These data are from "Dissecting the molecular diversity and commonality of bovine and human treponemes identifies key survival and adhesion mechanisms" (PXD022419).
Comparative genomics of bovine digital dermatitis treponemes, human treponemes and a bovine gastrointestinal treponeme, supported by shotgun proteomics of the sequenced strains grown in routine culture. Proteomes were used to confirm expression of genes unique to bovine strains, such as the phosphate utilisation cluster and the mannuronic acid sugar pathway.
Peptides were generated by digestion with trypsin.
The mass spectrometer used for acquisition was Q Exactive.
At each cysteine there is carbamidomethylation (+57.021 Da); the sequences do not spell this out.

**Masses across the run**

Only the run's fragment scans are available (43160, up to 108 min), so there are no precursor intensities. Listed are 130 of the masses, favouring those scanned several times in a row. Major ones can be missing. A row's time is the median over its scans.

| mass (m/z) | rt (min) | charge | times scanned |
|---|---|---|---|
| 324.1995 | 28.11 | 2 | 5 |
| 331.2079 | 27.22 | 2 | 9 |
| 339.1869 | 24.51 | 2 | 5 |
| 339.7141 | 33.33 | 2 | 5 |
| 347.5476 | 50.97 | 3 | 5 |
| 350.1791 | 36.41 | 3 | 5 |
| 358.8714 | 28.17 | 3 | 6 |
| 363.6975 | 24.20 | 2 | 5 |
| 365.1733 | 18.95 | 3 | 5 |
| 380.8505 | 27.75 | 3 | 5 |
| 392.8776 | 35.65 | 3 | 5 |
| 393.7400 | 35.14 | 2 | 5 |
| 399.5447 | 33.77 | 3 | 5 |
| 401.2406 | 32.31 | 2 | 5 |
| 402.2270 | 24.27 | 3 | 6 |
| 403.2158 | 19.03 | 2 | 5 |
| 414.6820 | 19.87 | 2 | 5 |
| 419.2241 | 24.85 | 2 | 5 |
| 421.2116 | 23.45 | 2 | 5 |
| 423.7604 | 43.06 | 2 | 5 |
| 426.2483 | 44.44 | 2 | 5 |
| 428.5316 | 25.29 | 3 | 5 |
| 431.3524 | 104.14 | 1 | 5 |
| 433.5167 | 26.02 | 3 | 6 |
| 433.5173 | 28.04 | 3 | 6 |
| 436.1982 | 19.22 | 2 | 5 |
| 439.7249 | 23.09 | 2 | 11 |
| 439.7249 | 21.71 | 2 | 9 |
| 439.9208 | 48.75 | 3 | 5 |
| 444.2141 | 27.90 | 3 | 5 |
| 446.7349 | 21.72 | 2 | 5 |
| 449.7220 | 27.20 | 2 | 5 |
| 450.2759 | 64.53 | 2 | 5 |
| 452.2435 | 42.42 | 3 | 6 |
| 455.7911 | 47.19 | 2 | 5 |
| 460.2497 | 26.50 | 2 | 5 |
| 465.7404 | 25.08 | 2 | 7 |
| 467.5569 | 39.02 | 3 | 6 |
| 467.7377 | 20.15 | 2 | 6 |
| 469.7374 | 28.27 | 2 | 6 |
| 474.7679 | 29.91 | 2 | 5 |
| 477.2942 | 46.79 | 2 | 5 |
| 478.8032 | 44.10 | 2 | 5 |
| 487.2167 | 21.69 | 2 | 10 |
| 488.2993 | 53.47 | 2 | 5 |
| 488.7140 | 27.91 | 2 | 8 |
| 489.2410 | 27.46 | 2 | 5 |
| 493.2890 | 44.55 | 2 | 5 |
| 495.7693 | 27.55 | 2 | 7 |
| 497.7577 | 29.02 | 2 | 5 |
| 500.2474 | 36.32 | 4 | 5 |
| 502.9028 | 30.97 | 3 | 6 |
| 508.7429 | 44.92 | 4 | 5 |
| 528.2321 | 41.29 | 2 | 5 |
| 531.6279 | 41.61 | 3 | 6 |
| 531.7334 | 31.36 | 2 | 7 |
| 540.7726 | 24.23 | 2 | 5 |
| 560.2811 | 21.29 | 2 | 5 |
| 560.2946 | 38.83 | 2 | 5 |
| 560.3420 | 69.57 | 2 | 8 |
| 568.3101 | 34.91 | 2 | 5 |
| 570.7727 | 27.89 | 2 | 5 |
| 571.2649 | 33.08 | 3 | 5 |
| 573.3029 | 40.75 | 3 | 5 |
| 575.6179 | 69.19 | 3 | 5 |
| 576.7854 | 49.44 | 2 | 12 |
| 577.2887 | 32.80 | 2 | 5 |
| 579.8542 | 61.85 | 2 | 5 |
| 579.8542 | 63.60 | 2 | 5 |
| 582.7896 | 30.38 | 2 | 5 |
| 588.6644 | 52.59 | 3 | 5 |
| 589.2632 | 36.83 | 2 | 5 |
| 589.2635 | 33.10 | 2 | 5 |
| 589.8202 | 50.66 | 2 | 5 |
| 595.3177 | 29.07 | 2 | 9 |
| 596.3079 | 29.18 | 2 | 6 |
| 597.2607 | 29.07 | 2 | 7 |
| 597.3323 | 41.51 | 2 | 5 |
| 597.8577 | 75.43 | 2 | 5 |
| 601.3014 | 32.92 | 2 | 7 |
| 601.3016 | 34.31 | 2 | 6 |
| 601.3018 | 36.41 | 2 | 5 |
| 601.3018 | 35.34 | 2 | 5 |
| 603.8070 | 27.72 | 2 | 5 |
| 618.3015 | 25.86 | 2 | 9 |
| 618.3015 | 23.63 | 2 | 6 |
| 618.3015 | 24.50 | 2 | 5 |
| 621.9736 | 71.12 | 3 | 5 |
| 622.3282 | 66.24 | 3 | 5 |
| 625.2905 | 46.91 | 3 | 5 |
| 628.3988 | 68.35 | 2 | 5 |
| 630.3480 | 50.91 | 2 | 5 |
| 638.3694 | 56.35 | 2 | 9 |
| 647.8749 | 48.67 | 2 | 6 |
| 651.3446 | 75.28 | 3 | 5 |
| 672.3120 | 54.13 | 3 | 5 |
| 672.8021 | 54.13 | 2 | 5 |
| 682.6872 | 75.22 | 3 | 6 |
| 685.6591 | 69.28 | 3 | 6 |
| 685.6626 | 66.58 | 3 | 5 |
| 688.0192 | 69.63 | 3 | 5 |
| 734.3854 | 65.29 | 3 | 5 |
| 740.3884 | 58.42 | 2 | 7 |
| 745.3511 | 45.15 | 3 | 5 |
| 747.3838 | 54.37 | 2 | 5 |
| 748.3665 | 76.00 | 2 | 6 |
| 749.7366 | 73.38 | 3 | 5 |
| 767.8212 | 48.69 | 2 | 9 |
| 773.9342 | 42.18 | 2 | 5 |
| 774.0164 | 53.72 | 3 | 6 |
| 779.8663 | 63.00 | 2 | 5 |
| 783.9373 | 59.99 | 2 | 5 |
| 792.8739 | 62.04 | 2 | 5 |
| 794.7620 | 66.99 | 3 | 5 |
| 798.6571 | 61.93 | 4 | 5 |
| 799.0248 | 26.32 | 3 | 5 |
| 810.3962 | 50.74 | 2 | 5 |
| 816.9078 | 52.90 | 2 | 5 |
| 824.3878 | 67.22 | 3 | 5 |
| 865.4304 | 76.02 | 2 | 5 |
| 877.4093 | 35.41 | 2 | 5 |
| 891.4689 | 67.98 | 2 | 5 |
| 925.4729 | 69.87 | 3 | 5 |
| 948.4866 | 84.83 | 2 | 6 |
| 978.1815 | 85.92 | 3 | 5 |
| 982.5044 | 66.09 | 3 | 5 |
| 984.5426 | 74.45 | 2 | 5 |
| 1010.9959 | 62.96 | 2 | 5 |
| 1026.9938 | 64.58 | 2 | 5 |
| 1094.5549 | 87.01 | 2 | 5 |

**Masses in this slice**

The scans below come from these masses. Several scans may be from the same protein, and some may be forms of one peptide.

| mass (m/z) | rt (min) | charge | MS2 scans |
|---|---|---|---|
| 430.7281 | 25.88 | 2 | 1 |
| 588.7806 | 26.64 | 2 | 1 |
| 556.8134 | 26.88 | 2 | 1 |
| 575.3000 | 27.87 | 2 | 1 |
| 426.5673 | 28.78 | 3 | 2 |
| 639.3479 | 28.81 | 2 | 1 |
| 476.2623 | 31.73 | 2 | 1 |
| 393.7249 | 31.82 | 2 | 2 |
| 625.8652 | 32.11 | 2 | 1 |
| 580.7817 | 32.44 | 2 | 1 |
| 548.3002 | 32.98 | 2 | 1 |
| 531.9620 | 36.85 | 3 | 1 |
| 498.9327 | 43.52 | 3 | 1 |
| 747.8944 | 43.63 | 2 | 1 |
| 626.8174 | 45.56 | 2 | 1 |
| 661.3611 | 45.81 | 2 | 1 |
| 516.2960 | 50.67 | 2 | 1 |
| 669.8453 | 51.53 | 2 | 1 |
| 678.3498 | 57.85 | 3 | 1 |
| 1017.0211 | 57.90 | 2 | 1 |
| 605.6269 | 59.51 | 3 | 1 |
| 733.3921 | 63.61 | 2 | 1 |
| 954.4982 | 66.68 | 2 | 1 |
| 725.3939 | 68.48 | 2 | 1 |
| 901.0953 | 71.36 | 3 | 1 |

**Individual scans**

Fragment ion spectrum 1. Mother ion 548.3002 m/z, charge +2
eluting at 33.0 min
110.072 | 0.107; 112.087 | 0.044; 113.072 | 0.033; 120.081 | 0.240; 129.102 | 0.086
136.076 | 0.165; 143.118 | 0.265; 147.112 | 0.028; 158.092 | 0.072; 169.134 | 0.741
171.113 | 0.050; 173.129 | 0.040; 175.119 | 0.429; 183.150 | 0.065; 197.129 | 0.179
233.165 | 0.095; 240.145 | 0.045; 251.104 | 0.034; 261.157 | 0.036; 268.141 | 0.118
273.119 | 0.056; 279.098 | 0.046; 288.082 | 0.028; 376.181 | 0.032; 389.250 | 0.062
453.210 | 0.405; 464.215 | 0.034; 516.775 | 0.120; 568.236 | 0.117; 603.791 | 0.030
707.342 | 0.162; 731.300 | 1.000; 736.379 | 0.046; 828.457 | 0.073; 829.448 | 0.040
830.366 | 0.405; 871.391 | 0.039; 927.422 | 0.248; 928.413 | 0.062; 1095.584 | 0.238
Sequence: (pyro)-QRPINDLTR, good
Source protein: ABC transporter permease (TPE_1912, S6A4E9, Treponema pedis)
What each peak is: 175.119: y(1); 389.250: y(3); 828.457: y(7); 268.141: b(2); 707.342: b(6); 158.092: y(1)-NH3; 240.145: a(2); 1095.584: p; 112.087: imm R-NH3

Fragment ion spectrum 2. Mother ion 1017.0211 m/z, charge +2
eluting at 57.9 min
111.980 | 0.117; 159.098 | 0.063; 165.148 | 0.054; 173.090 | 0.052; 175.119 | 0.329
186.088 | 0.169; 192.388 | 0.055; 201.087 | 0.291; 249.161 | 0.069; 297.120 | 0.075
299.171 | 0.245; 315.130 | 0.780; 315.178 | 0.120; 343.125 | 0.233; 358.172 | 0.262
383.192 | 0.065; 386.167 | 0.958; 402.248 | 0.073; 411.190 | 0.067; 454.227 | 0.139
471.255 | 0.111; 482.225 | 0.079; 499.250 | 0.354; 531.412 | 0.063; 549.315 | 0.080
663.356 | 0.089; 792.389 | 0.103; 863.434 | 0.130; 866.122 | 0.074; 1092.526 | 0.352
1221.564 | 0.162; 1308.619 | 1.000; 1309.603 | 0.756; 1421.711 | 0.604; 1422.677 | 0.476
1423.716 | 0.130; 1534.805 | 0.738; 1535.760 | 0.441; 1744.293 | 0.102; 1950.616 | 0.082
Sequence: AENAILISEQTAENFNIR, firm
Source protein: ABC transporter permease (TPE_1912, S6A4E9, Treponema pedis)
What each peak is: 175.119: y(1); 402.248: y(3); 549.315: y(4); 663.356: y(5); 792.389: y(6); 863.434: y(7); 1092.526: y(9); 1221.564: y(10); 1308.619: y(11); 1421.711: y(12); 1534.805: y(13); 201.087: b(2); 315.130: b(3); 386.167: b(4); 499.250: b(5); 297.120: b(3)-H2O; 482.225: b(5)-NH3; 173.090: a(2); 358.172: a(4); 471.255: a(5); 186.088: internal-NA; 299.171: internal-NAI

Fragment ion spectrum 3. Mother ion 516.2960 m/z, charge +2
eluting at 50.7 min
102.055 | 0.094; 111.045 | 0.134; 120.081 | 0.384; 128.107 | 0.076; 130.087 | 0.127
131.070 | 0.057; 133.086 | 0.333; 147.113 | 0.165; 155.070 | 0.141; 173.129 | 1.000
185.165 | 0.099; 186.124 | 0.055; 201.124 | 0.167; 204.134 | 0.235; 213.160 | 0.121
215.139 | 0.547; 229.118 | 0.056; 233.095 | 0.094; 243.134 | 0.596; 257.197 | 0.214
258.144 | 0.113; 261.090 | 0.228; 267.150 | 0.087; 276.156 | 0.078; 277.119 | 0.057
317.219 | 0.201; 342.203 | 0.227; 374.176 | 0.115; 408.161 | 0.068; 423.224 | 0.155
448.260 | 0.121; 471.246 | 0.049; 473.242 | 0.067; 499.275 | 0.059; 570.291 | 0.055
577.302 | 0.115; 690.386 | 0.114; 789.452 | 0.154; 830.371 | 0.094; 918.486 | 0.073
Sequence: IEVIEMLGK, firm
Source protein: ABC transporter-like protein (TPE_2455, S6A944, Treponema pedis)
What each peak is: 147.113: y(1); 204.134: y(2); 317.219: y(3); 448.260: y(4); 577.302: y(5); 690.386: y(6); 789.452: y(7); 243.134: b(2); 342.203: b(3); 130.087: y(1)-NH3; 186.124: y(2)-H2O; 215.139: a(2); 374.176: internal-IEM; 471.246: internal-EVIE; 473.242: internal-VIEM; 102.055: imm E

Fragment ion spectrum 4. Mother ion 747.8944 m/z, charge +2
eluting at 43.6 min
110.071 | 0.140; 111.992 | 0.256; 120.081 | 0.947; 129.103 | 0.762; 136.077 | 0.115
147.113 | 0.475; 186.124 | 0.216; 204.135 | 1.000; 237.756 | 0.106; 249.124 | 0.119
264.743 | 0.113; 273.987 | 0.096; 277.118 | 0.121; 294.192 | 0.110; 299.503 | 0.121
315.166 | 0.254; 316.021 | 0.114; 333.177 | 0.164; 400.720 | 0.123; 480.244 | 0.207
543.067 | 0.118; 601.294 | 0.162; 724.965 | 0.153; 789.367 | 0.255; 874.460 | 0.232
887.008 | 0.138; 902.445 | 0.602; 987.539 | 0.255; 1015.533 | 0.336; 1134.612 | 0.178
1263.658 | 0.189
Sequence: RSELDSTLIFEGK, firm
Source protein: ABC transporter permease (TPE_1912, S6A4E9, Treponema pedis)
What each peak is: 147.113: y(1); 204.135: y(2); 333.177: y(3); 480.244: y(4); 601.294: b(5); 789.367: b(7); 902.445: b(8); 1015.533: b(9); 129.103: y(1)-H2O; 186.124: y(2)-H2O; 315.166: y(3)-H2O; 874.460: a(8); 987.539: a(9); 249.124: internal-FE-CO; 277.118: internal-FE; 120.081: imm F

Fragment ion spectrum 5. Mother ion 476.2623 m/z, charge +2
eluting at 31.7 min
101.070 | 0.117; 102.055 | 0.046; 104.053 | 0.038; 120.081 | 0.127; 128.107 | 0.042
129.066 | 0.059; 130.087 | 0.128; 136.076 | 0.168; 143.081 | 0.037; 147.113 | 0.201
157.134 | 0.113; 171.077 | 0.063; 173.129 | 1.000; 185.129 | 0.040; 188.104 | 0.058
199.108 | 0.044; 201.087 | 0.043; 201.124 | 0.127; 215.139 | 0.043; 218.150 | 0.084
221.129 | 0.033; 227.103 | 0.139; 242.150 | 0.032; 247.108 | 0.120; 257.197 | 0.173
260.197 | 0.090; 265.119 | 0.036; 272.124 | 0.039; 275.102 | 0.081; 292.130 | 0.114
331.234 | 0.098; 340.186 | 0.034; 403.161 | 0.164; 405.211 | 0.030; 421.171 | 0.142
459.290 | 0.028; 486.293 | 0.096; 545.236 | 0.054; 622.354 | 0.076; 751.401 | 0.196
Sequence: SLEYQLAK, firm
Source protein: ABC transporter permease (TPE_1912, S6A4E9, Treponema pedis)
What each peak is: 147.113: y(1); 218.150: y(2); 331.234: y(3); 459.290: y(4); 622.354: y(5); 751.401: y(6); 201.124: b(2); 130.087: y(1)-NH3; 173.129: a(2); 157.134: internal-LA-CO; 185.129: internal-LA; 242.150: internal-QL; 292.130: internal-YQ; 403.161: internal-EYQ-H2O; 405.211: internal-YQL; 421.171: internal-EYQ; 101.070: imm Q; 102.055: imm E; 136.076: imm Y

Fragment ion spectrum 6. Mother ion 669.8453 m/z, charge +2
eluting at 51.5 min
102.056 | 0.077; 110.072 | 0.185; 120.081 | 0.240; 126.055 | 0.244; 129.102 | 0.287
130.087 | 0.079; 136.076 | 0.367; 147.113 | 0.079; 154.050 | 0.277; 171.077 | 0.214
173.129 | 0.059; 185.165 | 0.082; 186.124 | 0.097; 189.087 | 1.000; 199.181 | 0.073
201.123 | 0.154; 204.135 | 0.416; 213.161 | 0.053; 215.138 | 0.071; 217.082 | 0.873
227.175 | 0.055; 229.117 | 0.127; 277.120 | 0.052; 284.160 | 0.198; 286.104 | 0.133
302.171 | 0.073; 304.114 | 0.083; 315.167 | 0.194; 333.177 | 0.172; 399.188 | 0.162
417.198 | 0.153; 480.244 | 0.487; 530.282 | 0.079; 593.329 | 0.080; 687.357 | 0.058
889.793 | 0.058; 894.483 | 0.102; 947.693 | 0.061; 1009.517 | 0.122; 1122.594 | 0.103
Relative to scan 4, the neutral mass is about 156.10 Da lighter. The peaks in common include that scan's y(1), y(2), y(3) and y(4).
Sequence: SELDSTLIFEGK, firm
Source protein: ABC transporter permease (TPE_1912, S6A4E9, Treponema pedis)
What each peak is: 147.113: y(1); 204.135: y(2); 333.177: y(3); 480.244: y(4); 593.329: y(5); 894.483: y(8); 1009.517: y(9); 1122.594: y(10); 217.082: b(2); 129.102: y(1)-H2O; 130.087: y(1)-NH3; 186.124: y(2)-H2O; 315.167: y(3)-H2O; 189.087: a(2); 302.171: a(3); 199.181: internal-LI-CO; 201.123: internal-LD-CO; 215.138: internal-TL; 227.175: internal-LI; 229.117: internal-LD; 277.120: internal-FE; 286.104: internal-DST-H2O; 304.114: internal-DST; 417.198: internal-LDST; 102.056: imm E; 120.081: imm F

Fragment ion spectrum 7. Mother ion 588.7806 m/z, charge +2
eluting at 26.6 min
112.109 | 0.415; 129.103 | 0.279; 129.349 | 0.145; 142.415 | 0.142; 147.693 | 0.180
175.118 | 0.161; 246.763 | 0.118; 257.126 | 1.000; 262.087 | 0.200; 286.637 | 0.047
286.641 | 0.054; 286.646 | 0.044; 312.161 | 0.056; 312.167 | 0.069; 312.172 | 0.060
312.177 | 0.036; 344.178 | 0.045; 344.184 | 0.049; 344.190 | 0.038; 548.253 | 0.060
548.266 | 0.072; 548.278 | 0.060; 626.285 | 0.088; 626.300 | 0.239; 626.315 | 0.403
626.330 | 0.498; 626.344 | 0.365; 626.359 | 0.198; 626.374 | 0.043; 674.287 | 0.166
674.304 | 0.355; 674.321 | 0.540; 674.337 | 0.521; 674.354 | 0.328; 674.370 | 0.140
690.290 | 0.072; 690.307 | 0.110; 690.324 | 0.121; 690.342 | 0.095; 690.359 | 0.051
Sequence: AANM(ox)VPAEAMR, tentative; or AANMVPAEAM(ox)R, speculative
Source protein: ABC transporter permease (TPE_1912, S6A4E9, Treponema pedis)
What each peak is for the leading candidate: 175.118: y(1); 674.337: y(6); 257.126: b(3)

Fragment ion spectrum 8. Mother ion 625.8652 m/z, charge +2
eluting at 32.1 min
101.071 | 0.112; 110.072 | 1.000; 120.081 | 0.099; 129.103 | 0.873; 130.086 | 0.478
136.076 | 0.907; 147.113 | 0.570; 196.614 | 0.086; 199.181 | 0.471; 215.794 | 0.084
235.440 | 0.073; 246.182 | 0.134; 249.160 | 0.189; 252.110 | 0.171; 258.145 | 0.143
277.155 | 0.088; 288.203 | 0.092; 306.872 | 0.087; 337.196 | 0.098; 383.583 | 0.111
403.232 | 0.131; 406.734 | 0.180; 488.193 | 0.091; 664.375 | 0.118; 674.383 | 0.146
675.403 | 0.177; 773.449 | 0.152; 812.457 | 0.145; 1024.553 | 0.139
Sequence: IIGGHVSIAGAQK, good
Source protein: ABC transporter permease (TPE_1912, S6A4E9, Treponema pedis)
What each peak is: 147.113: y(1); 403.232: y(4); 674.383: y(7); 773.449: y(8); 1024.553: y(11); 664.375: b(7); 129.103: y(1)-H2O; 130.086: y(1)-NH3; 258.145: y(2)-NH3; 199.181: a(2); 252.110: internal-GGH; 101.071: imm Q; 110.072: imm H

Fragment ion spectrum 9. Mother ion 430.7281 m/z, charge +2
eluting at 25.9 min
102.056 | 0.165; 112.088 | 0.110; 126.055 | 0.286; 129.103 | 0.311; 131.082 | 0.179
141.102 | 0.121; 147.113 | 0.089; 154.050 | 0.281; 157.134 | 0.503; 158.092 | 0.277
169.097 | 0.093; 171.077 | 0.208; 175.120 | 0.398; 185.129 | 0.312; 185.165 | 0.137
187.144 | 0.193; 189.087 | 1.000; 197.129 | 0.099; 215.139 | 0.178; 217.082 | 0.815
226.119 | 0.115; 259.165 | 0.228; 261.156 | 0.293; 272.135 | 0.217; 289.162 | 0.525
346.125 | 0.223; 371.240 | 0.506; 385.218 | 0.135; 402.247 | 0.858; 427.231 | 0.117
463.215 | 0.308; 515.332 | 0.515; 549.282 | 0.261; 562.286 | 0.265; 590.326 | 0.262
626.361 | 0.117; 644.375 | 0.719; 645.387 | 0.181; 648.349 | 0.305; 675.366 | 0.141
Sequence: SEEILGGR, firm
Source protein: ABC transporter permease (TPE_0535, S6A2W8, Treponema pedis)
What each peak is: 175.120: y(1); 289.162: y(3); 402.247: y(4); 515.332: y(5); 644.375: y(6); 217.082: b(2); 346.125: b(3); 158.092: y(1)-NH3; 272.135: y(3)-NH3; 385.218: y(4)-NH3; 626.361: y(6)-H2O; 189.087: a(2); 102.056: imm E; 112.088: imm R-NH3

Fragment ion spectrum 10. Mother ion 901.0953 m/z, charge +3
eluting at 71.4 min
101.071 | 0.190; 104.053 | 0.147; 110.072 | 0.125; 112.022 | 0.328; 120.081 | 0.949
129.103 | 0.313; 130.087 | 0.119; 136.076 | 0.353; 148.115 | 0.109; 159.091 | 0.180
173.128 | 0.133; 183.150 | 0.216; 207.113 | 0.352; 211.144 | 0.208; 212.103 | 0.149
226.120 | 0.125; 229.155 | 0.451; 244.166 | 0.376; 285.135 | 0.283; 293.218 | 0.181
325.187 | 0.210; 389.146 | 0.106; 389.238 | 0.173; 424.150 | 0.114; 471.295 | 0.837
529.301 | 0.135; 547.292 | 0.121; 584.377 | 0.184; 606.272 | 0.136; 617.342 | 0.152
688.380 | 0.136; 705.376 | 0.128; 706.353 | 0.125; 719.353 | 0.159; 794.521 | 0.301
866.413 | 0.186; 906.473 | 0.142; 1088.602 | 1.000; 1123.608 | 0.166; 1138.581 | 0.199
Sequence: FHAYSIFLENANMQETVADMLEK, good
Source protein: ABC transporter permease (TPE_1912, S6A4E9, Treponema pedis)
What each peak is: 389.238: y(3); 706.353: y(6); 906.473: y(8); 285.135: b(2); 606.272: b(5); 719.353: b(6); 866.413: b(7); 129.103: y(1)-H2O; 130.087: y(1)-NH3; 101.071: imm Q; 104.053: imm M; 110.072: imm H; 120.081: imm F; 136.076: imm Y

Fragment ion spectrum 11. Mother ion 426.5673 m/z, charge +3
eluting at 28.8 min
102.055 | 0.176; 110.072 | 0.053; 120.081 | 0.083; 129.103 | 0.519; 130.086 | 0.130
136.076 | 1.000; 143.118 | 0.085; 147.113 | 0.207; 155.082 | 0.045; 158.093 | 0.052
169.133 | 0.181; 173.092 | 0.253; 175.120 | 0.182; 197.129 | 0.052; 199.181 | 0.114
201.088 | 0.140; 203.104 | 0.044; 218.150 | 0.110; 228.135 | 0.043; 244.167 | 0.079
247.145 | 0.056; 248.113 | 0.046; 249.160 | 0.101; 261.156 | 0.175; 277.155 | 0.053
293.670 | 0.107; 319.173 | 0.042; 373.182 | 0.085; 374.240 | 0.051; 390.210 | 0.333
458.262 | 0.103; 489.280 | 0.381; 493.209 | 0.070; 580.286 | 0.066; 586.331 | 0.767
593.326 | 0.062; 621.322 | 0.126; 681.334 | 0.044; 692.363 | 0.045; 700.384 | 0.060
Sequence: KISEYAPVTNR, firm
Source protein: ABC transporter permease (TPE_1912, S6A4E9, Treponema pedis)
What each peak is: 175.120: y(1); 390.210: y(3); 489.280: y(4); 586.331: y(5); 293.670: y(5)²⁺; 458.262: b(4); 621.322: b(5); 692.363: b(6); 158.093: y(1)-NH3; 373.182: y(3)-NH3; 593.326: a(5); 169.133: internal-PV-CO; 197.129: internal-PV; 102.055: imm E; 136.076: imm Y

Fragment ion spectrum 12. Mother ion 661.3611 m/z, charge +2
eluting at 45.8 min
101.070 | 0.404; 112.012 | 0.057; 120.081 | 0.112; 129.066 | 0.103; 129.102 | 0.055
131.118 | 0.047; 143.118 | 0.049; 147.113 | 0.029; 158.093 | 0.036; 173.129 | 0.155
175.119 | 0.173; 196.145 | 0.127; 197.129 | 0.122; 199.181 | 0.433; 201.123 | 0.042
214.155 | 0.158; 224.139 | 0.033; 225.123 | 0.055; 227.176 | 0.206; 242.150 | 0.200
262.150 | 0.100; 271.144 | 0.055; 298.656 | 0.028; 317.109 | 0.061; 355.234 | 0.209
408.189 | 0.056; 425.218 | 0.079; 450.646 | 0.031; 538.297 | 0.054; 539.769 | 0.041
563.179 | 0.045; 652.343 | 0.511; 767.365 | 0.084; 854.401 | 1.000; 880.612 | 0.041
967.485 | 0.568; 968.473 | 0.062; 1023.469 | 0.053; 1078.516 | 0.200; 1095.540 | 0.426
Sequence: ILQISDNLYSR, firm
Source protein: ABC transporter-like protein (TPE_2455, S6A944, Treponema pedis)
What each peak is: 175.119: y(1); 262.150: y(2); 425.218: y(3); 538.297: y(4); 652.343: y(5); 767.365: y(6); 854.401: y(7); 967.485: y(8); 1095.540: y(9); 227.176: b(2); 355.234: b(3); 158.093: y(1)-NH3; 408.189: y(3)-NH3; 1078.516: y(9)-NH3; 539.769: y(9)-NH3²⁺; 199.181: a(2); 173.129: internal-IS-CO; 201.123: internal-IS; 214.155: internal-LQ-CO; 242.150: internal-LQ; 317.109: internal-SDN; 101.070: imm Q

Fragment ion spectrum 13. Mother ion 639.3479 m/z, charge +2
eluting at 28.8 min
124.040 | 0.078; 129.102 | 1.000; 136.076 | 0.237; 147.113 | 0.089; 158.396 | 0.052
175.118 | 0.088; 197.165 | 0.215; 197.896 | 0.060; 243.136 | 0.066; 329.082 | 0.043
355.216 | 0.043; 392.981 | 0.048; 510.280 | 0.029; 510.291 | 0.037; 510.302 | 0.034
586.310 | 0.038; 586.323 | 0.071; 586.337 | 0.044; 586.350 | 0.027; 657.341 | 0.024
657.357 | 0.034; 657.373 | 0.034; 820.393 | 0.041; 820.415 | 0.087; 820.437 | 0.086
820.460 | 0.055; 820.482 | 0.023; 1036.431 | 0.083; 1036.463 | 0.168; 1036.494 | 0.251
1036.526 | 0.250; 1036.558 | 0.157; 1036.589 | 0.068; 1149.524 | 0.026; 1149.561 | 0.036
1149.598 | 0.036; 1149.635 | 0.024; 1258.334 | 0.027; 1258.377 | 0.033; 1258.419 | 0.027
Sequence: KISEYAPVTNR, firm
Source protein: ABC transporter permease (TPE_1912, S6A4E9, Treponema pedis)
What each peak is: 175.118: y(1); 586.337: y(5); 657.373: y(6); 820.437: y(7); 1036.526: y(9); 1149.598: y(10); 136.076: imm Y

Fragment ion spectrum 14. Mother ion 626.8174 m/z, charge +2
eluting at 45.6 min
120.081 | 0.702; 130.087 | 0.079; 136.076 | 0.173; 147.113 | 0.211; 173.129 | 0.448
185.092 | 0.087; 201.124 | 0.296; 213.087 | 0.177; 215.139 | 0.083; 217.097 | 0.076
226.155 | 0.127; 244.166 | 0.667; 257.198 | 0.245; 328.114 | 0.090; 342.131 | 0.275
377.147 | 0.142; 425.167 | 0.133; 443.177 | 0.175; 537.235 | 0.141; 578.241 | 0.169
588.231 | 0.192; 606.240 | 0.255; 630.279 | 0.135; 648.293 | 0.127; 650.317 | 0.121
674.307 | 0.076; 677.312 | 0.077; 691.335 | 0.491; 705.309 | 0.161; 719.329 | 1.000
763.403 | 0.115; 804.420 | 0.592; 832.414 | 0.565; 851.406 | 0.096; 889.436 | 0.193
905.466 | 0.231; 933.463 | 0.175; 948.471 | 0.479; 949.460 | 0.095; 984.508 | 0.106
Sequence: FNDILLCETK, firm
Source protein: ABC transporter permease (TPE_1912, S6A4E9, Treponema pedis)
What each peak is: 147.113: y(1); 537.235: y(4); 650.317: y(5); 763.403: y(6); 377.147: b(3); 130.087: y(1)-NH3; 120.081: imm F

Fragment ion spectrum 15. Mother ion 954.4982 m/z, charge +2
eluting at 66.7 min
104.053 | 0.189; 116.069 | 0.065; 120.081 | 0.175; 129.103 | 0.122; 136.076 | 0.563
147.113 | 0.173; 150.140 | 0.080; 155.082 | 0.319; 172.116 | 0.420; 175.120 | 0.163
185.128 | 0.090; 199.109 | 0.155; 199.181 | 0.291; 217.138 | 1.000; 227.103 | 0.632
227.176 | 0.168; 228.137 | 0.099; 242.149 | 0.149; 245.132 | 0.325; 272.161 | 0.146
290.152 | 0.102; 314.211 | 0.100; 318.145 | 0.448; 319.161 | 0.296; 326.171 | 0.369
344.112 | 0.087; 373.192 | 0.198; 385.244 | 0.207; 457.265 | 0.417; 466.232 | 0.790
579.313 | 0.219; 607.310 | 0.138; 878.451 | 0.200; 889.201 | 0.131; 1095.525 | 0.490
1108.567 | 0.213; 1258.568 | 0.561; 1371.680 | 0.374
Sequence: MIAGLNSITEGELIFGDK, good
Source protein: ABC transporter-like protein (TPE_2455, S6A944, Treponema pedis)
What each peak is: 147.113: y(1); 319.161: y(3); 466.232: y(4); 579.313: y(5); 878.451: y(8); 1108.567: y(10); 245.132: b(2); 373.192: b(4); 129.103: y(1)-H2O; 217.138: a(2); 242.149: internal-IAG; 104.053: imm M; 120.081: imm F

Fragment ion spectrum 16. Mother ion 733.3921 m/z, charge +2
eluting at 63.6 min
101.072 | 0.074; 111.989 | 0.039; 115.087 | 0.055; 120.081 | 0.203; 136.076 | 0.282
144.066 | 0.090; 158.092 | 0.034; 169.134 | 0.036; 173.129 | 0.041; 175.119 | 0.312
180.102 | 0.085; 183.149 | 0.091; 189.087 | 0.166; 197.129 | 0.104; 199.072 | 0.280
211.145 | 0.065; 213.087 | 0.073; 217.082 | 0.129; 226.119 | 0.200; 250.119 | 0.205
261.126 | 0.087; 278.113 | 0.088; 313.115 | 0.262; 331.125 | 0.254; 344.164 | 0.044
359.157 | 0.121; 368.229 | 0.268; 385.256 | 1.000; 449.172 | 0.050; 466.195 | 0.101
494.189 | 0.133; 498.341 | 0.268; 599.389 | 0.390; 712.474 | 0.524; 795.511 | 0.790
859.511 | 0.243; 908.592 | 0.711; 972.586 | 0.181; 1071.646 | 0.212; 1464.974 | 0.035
Sequence: DTNYLM(ox)LTIPIR, firm
Source protein: ABC transporter permease (TPE_0535, S6A2W8, Treponema pedis)
What each peak is: 175.119: y(1); 385.256: y(3); 498.341: y(4); 599.389: y(5); 712.474: y(6); 859.511: y(7); 972.586: y(8); 217.082: b(2); 331.125: b(3); 494.189: b(4); 158.092: y(1)-NH3; 368.229: y(3)-NH3; 795.511: y(7)-CH4SO; 908.592: y(8)-CH4SO; 199.072: b(2)-H2O; 313.115: b(3)-H2O; 189.087: a(2); 466.195: a(4); 183.149: internal-IP-CO; 211.145: internal-IP; 250.119: internal-NY-CO; 261.126: internal-LM(ox); 278.113: internal-NY; 136.076: imm Y

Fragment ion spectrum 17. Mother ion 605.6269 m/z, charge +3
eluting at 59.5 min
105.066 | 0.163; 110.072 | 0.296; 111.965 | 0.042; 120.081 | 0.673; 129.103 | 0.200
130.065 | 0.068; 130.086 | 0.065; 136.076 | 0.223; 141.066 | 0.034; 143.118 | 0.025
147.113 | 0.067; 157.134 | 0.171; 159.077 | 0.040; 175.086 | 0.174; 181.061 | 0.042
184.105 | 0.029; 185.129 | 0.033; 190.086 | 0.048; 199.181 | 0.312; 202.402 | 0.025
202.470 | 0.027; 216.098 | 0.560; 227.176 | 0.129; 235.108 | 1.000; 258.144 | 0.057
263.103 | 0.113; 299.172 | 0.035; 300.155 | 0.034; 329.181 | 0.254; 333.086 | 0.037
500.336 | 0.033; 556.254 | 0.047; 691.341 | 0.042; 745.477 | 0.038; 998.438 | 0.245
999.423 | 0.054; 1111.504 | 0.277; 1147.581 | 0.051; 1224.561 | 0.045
Sequence: DFSQLILGCDFDKEK, good
Source protein: ABC transporter permease (TPE_1912, S6A4E9, Treponema pedis)
What each peak is: 147.113: y(1); 998.438: y(8); 1111.504: y(9); 556.254: y(9)²⁺; 263.103: b(2); 129.103: y(1)-H2O; 130.086: y(1)-NH3; 258.144: y(2)-H2O; 235.108: a(2); 199.181: internal-LI-CO; 216.098: internal-SQ; 227.176: internal-LI; 329.181: internal-SQL; 333.086: internal-GCD; 120.081: imm F

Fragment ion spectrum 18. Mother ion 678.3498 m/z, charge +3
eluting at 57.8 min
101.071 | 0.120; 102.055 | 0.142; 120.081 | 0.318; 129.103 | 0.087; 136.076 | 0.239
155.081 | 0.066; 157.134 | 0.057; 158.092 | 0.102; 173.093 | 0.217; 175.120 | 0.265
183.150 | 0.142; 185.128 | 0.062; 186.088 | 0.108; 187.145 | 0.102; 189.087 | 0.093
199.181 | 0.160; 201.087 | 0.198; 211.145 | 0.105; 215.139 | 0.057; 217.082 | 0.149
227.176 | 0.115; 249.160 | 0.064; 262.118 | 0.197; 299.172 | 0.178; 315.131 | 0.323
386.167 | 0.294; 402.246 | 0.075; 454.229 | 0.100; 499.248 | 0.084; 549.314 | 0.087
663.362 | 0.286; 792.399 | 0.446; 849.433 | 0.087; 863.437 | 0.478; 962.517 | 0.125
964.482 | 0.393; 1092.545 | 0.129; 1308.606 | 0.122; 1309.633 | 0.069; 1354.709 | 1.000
Same neutral mass as scan 2, at another charge and at about the same time. Recurring here: scan 2's b(5), y(1), y(3), y(4), y(5), y(6), y(7) and y(9).
Sequence: AENAILISEQTAENFNIR, firm
Source protein: ABC transporter permease (TPE_1912, S6A4E9, Treponema pedis)
What each peak is: 175.120: y(1); 402.246: y(3); 549.314: y(4); 663.362: y(5); 792.399: y(6); 863.437: y(7); 964.482: y(8); 1092.545: y(9); 201.087: b(2); 315.131: b(3); 386.167: b(4); 499.248: b(5); 158.092: y(1)-NH3; 173.093: a(2); 157.134: internal-AI-CO; 185.128: internal-AI; 186.088: internal-NA; 189.087: internal-SE-CO; 199.181: internal-IL-CO; 217.082: internal-SE; 227.176: internal-IL; 262.118: internal-NF; 299.172: internal-NAI; 101.071: imm Q; 102.055: imm E; 120.081: imm F

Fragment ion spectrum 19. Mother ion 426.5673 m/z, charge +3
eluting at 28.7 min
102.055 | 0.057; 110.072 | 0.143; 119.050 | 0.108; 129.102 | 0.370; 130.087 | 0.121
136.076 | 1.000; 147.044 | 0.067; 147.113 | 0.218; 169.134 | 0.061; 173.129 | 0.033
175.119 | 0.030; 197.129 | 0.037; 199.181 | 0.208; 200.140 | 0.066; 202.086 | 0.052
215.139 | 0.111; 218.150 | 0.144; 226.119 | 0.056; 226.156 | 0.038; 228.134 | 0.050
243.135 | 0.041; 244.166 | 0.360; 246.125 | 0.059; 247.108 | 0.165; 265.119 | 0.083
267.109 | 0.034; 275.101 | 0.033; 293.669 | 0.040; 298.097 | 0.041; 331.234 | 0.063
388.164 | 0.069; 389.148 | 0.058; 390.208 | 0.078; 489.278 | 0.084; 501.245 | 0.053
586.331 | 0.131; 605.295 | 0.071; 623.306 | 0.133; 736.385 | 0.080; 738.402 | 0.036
The same precursor as scan 11 and at about the same time. Shared peaks include scan 11's y(1), y(3), y(4), y(5) and y(5)²⁺.
Sequence: KISEYAPVTNR, good
Source protein: ABC transporter permease (TPE_1912, S6A4E9, Treponema pedis)
What each peak is: 175.119: y(1); 390.208: y(3); 489.278: y(4); 586.331: y(5); 293.669: y(5)²⁺; 102.055: imm E; 136.076: imm Y

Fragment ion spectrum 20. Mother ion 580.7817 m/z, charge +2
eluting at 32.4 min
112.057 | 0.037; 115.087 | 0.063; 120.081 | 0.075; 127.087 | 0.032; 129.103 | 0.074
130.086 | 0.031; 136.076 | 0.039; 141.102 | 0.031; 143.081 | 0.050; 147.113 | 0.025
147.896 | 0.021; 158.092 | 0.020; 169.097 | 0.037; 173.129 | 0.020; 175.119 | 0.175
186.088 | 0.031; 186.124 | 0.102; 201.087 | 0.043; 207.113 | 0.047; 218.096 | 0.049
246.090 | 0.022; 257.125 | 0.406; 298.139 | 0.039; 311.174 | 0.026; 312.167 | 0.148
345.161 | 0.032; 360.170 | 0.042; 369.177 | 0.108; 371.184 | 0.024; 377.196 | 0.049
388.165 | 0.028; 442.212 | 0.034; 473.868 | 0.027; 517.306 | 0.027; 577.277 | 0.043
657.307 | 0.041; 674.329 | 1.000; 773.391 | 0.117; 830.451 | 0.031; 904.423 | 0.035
Sequence: AANMVPAEAMR, firm
Source protein: ABC transporter permease (TPE_1912, S6A4E9, Treponema pedis)
What each peak is: 175.119: y(1); 377.196: y(3); 577.277: y(5); 674.329: y(6); 773.391: y(7); 143.081: b(2); 257.125: b(3); 388.165: b(4); 158.092: y(1)-NH3; 360.170: y(3)-NH3; 657.307: y(6)-NH3; 115.087: a(2); 141.102: internal-PA-CO; 169.097: internal-PA; 186.088: internal-AN; 201.087: internal-AE; 218.096: internal-NM-CO; 246.090: internal-NM; 298.139: internal-PAE; 345.161: internal-NMV; 369.177: internal-PAEA; 442.212: internal-NMVP

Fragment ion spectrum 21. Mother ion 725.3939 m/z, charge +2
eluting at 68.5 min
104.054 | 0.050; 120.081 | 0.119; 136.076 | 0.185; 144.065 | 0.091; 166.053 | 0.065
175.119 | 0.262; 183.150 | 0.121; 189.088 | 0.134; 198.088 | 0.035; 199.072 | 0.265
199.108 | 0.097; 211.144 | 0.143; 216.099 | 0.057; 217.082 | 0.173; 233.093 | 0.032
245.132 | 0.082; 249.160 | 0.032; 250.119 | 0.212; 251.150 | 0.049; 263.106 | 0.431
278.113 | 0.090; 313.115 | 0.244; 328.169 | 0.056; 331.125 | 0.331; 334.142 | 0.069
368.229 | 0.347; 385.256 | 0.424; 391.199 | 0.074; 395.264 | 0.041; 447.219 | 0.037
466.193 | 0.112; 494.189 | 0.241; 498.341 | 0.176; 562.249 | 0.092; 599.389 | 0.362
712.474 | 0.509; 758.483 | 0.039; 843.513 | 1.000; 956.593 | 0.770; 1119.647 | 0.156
Compared with scan 16, this peptide measures about 16.00 Da lighter. Recurring here: that scan's b(2), b(3), b(4), y(1), y(3), y(4), y(5) and y(6). Shifted by that mass: that scan's y(7) to 843.513, y(8) to 956.593.
Sequence: DTNYLMLTIPIR, firm
Source protein: ABC transporter permease (TPE_0535, S6A2W8, Treponema pedis)
What each peak is: 175.119: y(1); 385.256: y(3); 498.341: y(4); 599.389: y(5); 712.474: y(6); 843.513: y(7); 956.593: y(8); 217.082: b(2); 331.125: b(3); 494.189: b(4); 368.229: y(3)-NH3; 199.072: b(2)-H2O; 313.115: b(3)-H2O; 189.088: a(2); 466.193: a(4); 183.150: internal-IP-CO; 198.088: internal-TN-H2O; 211.144: internal-IP; 216.099: internal-TN; 245.132: internal-LM; 250.119: internal-NY-CO; 278.113: internal-NY; 391.199: internal-NYL; 104.054: imm M; 136.076: imm Y

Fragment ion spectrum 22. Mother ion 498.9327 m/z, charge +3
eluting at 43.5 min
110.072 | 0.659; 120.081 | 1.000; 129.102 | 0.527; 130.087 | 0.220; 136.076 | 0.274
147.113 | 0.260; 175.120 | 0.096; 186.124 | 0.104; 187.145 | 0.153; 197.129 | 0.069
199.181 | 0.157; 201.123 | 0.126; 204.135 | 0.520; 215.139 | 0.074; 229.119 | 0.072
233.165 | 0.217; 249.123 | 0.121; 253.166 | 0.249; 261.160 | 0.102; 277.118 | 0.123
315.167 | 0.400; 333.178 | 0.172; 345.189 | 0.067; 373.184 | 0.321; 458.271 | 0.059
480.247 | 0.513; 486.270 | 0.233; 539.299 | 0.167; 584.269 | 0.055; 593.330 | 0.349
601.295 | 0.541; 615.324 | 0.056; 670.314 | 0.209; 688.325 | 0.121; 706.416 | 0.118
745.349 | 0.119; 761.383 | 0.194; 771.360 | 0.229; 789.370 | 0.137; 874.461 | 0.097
Same neutral mass as scan 4, in a different charge state and at about the same time. Shared peaks include that scan's b(5), b(7), y(1), y(2), y(3) and y(4).
Sequence: RSELDSTLIFEGK, firm
Source protein: ABC transporter permease (TPE_1912, S6A4E9, Treponema pedis)
What each peak is: 147.113: y(1); 204.135: y(2); 333.178: y(3); 480.247: y(4); 593.330: y(5); 706.416: y(6); 373.184: b(3); 486.270: b(4); 601.295: b(5); 688.325: b(6); 789.370: b(7); 129.102: y(1)-H2O; 130.087: y(1)-NH3; 186.124: y(2)-H2O; 315.167: y(3)-H2O; 584.269: b(5)-NH3; 670.314: b(6)-H2O; 771.360: b(7)-H2O; 345.189: a(3); 458.271: a(4); 761.383: a(7); 187.145: internal-TL-CO; 197.129: internal-TL-H2O; 201.123: internal-LD-CO; 215.139: internal-TL; 229.119: internal-LD; 233.165: internal-IF-CO; 249.123: internal-FE-CO; 261.160: internal-IF; 277.118: internal-FE; 120.081: imm F

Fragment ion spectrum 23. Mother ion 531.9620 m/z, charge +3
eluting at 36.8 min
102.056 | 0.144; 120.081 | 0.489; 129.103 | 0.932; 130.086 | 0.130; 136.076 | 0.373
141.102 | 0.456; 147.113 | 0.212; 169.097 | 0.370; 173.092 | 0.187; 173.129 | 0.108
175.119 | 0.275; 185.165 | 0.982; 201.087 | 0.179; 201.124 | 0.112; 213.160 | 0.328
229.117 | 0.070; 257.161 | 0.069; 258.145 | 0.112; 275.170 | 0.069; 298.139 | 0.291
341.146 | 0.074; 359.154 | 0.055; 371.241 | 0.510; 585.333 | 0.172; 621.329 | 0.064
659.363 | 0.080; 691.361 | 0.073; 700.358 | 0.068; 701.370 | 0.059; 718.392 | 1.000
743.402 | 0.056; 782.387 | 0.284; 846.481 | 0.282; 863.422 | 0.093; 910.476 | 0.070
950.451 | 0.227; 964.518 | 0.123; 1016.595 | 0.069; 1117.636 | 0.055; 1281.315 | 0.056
Sequence: VIAETGIKPM(ox)YVTR, good
Source protein: ABC transporter permease (TPE_1912, S6A4E9, Treponema pedis)
What each peak is: 175.119: y(1); 782.387: y(6); 910.476: y(7); 691.361: y(12)²⁺; 213.160: b(2); 718.392: y(6)-CH4SO; 846.481: y(7)-CH4SO; 1016.595: y(9)-CH4SO; 1117.636: y(10)-CH4SO; 659.363: y(12)-CH4SO²⁺; 701.370: b(13)-H2O²⁺; 185.165: a(2); 359.154: internal-AETG; 102.056: imm E; 136.076: imm Y
Likely co-fragmented peptide: ISYDVDPVR/2 at m/z 532.28, with 201.124: b(2); 371.241: y(3); 585.333: y(5); 700.358: y(6); 863.422: y(7)

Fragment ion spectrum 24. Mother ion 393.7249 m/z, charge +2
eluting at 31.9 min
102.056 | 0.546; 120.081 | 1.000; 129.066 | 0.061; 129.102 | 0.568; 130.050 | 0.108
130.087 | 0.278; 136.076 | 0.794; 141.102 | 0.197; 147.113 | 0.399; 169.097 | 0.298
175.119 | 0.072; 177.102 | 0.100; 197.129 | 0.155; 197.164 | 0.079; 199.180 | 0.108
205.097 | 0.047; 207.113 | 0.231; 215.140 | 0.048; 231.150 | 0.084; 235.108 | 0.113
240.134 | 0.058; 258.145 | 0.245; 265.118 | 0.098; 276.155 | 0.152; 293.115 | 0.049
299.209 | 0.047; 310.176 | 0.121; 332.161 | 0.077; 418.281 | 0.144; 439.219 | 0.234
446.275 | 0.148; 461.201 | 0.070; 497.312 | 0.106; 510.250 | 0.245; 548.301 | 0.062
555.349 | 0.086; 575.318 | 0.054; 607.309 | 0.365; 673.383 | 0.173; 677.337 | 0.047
Sequence: unidentified
A peptide near this m/z would explain some peaks: KLGFEPAYEK/3 at m/z 394.55, with 147.113: y(1); 276.155: y(2); 299.209: b(3); 439.219: y(3); 446.275: b(4); 575.318: b(5); 607.309: y(5)

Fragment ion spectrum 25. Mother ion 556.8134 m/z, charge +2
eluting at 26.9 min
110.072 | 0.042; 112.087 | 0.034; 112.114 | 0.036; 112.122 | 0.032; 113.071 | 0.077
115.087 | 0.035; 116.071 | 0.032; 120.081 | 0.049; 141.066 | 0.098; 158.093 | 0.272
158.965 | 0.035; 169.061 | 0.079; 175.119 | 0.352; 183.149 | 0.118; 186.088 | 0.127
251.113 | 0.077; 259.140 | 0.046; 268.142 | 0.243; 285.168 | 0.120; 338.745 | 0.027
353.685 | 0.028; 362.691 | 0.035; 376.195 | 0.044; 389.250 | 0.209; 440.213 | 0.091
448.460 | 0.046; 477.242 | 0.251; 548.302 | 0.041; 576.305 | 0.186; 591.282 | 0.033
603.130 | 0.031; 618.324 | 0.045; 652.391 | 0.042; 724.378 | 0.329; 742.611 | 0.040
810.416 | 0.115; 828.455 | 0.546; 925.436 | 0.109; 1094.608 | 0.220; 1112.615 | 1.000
Compared with scan 1, this peptide measures about 17.03 Da heavier. Recurring here: that scan's y(1), y(3) and y(7). Moved by the same mass: scan 1's b(2) to 285.168, b(6) to 724.378.
Sequence: QRPINDLTR, firm
Source protein: ABC transporter permease (TPE_1912, S6A4E9, Treponema pedis)
What each peak is: 175.119: y(1); 389.250: y(3); 618.324: y(5); 828.455: y(7); 285.168: b(2); 724.378: b(6); 362.691: b(6)²⁺; 158.093: y(1)-NH3; 259.140: y(2)-NH3; 268.142: b(2)-NH3; 353.685: b(6)-H2O²⁺; 548.302: p-NH3²⁺; 1112.615: p; 440.213: internal-PIND; 112.087: imm R-NH3
Likely co-fragmented peptide: NADSFVTGSGR/2 at m/z 555.76, with 186.088: b(2); 376.195: y(4); 477.242: y(5); 810.416: y(8); 925.436: y(9)

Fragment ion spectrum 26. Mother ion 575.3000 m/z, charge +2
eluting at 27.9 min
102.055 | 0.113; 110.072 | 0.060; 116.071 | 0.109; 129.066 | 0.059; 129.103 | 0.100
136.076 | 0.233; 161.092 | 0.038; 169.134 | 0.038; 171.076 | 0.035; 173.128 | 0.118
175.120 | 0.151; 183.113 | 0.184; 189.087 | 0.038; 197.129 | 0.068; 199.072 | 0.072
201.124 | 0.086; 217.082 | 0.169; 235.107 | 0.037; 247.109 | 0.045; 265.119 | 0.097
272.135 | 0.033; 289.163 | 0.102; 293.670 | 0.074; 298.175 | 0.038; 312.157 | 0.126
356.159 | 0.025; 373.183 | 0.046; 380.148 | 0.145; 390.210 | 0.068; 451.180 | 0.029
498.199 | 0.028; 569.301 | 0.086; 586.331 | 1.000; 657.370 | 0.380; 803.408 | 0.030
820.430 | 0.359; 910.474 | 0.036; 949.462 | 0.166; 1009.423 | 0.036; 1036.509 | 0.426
Relative to scan 11, the neutral mass is about 128.09 Da lighter. The peaks in common include scan 11's y(1), y(3), y(5) and y(5)²⁺.
Sequence: ISEYAPVTNR, firm
Source protein: ABC transporter permease (TPE_1912, S6A4E9, Treponema pedis)
What each peak is: 175.120: y(1); 289.163: y(2); 390.210: y(3); 586.331: y(5); 293.670: y(5)²⁺; 657.370: y(6); 820.430: y(7); 1036.509: y(9); 201.124: b(2); 272.135: y(2)-NH3; 373.183: y(3)-NH3; 569.301: y(5)-NH3; 803.408: y(7)-NH3; 183.113: b(2)-H2O; 312.157: b(3)-H2O; 173.128: a(2); 169.134: internal-PV-CO; 189.087: internal-SE-CO; 197.129: internal-PV; 199.072: internal-SE-H2O; 217.082: internal-SE; 235.107: internal-YA; 298.175: internal-PVT; 380.148: internal-SEY; 451.180: internal-SEYA; 102.055: imm E; 136.076: imm Y

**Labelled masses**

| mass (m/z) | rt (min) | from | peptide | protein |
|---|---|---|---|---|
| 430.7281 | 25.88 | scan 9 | SEEILGGR | ABC transporter permease (S6A2W8) |
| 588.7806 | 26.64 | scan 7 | AANM(ox)VPAEAMR (site uncertain) | ABC transporter permease (S6A4E9) |
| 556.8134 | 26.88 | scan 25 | QRPINDLTR | ABC transporter permease (S6A4E9) |
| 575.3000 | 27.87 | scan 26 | ISEYAPVTNR | ABC transporter permease (S6A4E9) |
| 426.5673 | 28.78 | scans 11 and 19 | KISEYAPVTNR | ABC transporter permease (S6A4E9) |
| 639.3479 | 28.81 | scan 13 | KISEYAPVTNR | ABC transporter permease (S6A4E9) |
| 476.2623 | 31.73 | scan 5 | SLEYQLAK | ABC transporter permease (S6A4E9) |
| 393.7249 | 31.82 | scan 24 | not assigned | - |
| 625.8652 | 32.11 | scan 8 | IIGGHVSIAGAQK | ABC transporter permease (S6A4E9) |
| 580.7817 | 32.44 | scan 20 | AANMVPAEAMR | ABC transporter permease (S6A4E9) |
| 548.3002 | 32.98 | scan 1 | (pyro)-QRPINDLTR | ABC transporter permease (S6A4E9) |
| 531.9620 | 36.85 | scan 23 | VIAETGIKPM(ox)YVTR | ABC transporter permease (S6A4E9) |
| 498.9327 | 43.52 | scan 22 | RSELDSTLIFEGK | ABC transporter permease (S6A4E9) |
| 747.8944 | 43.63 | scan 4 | RSELDSTLIFEGK | ABC transporter permease (S6A4E9) |
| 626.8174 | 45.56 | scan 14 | FNDILLCETK | ABC transporter permease (S6A4E9) |
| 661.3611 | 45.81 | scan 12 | ILQISDNLYSR | ABC transporter-like protein (S6A944) |
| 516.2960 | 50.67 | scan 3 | IEVIEMLGK | ABC transporter-like protein (S6A944) |
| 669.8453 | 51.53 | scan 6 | SELDSTLIFEGK | ABC transporter permease (S6A4E9) |
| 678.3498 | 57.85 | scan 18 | AENAILISEQTAENFNIR | ABC transporter permease (S6A4E9) |
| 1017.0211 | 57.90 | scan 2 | AENAILISEQTAENFNIR | ABC transporter permease (S6A4E9) |
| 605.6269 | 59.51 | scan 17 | DFSQLILGCDFDKEK | ABC transporter permease (S6A4E9) |
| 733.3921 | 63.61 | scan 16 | DTNYLM(ox)LTIPIR | ABC transporter permease (S6A2W8) |
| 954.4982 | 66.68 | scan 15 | MIAGLNSITEGELIFGDK | ABC transporter-like protein (S6A944) |
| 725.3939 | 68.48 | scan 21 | DTNYLMLTIPIR | ABC transporter permease (S6A2W8) |
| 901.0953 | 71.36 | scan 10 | FHAYSIFLENANMQETVADMLEK | ABC transporter permease (S6A4E9) |

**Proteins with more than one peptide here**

- Scans 1, 2, 4, 5, 6, 7, 8, 10, 11, 13, 14, 17, 18, 19, 20, 22, 23, 25 and 26: 13 peptides of ABC transporter permease (TPE_1912, S6A4E9, Treponema pedis). These scans cover residues 45-65, 88-129, 147-174, 220-253, 262-270 and 429-439 of its 442 residues.
- Scans 3, 12 and 15: 3 peptides of ABC transporter-like protein (TPE_2455, S6A944, Treponema pedis). These scans cover residues 49-66, 121-131 and 302-310 of its 361 residues.
- Scans 9, 16 and 21: 2 peptides of ABC transporter permease (TPE_0535, S6A2W8, Treponema pedis). These scans cover residues 84-103 of its 280 residues.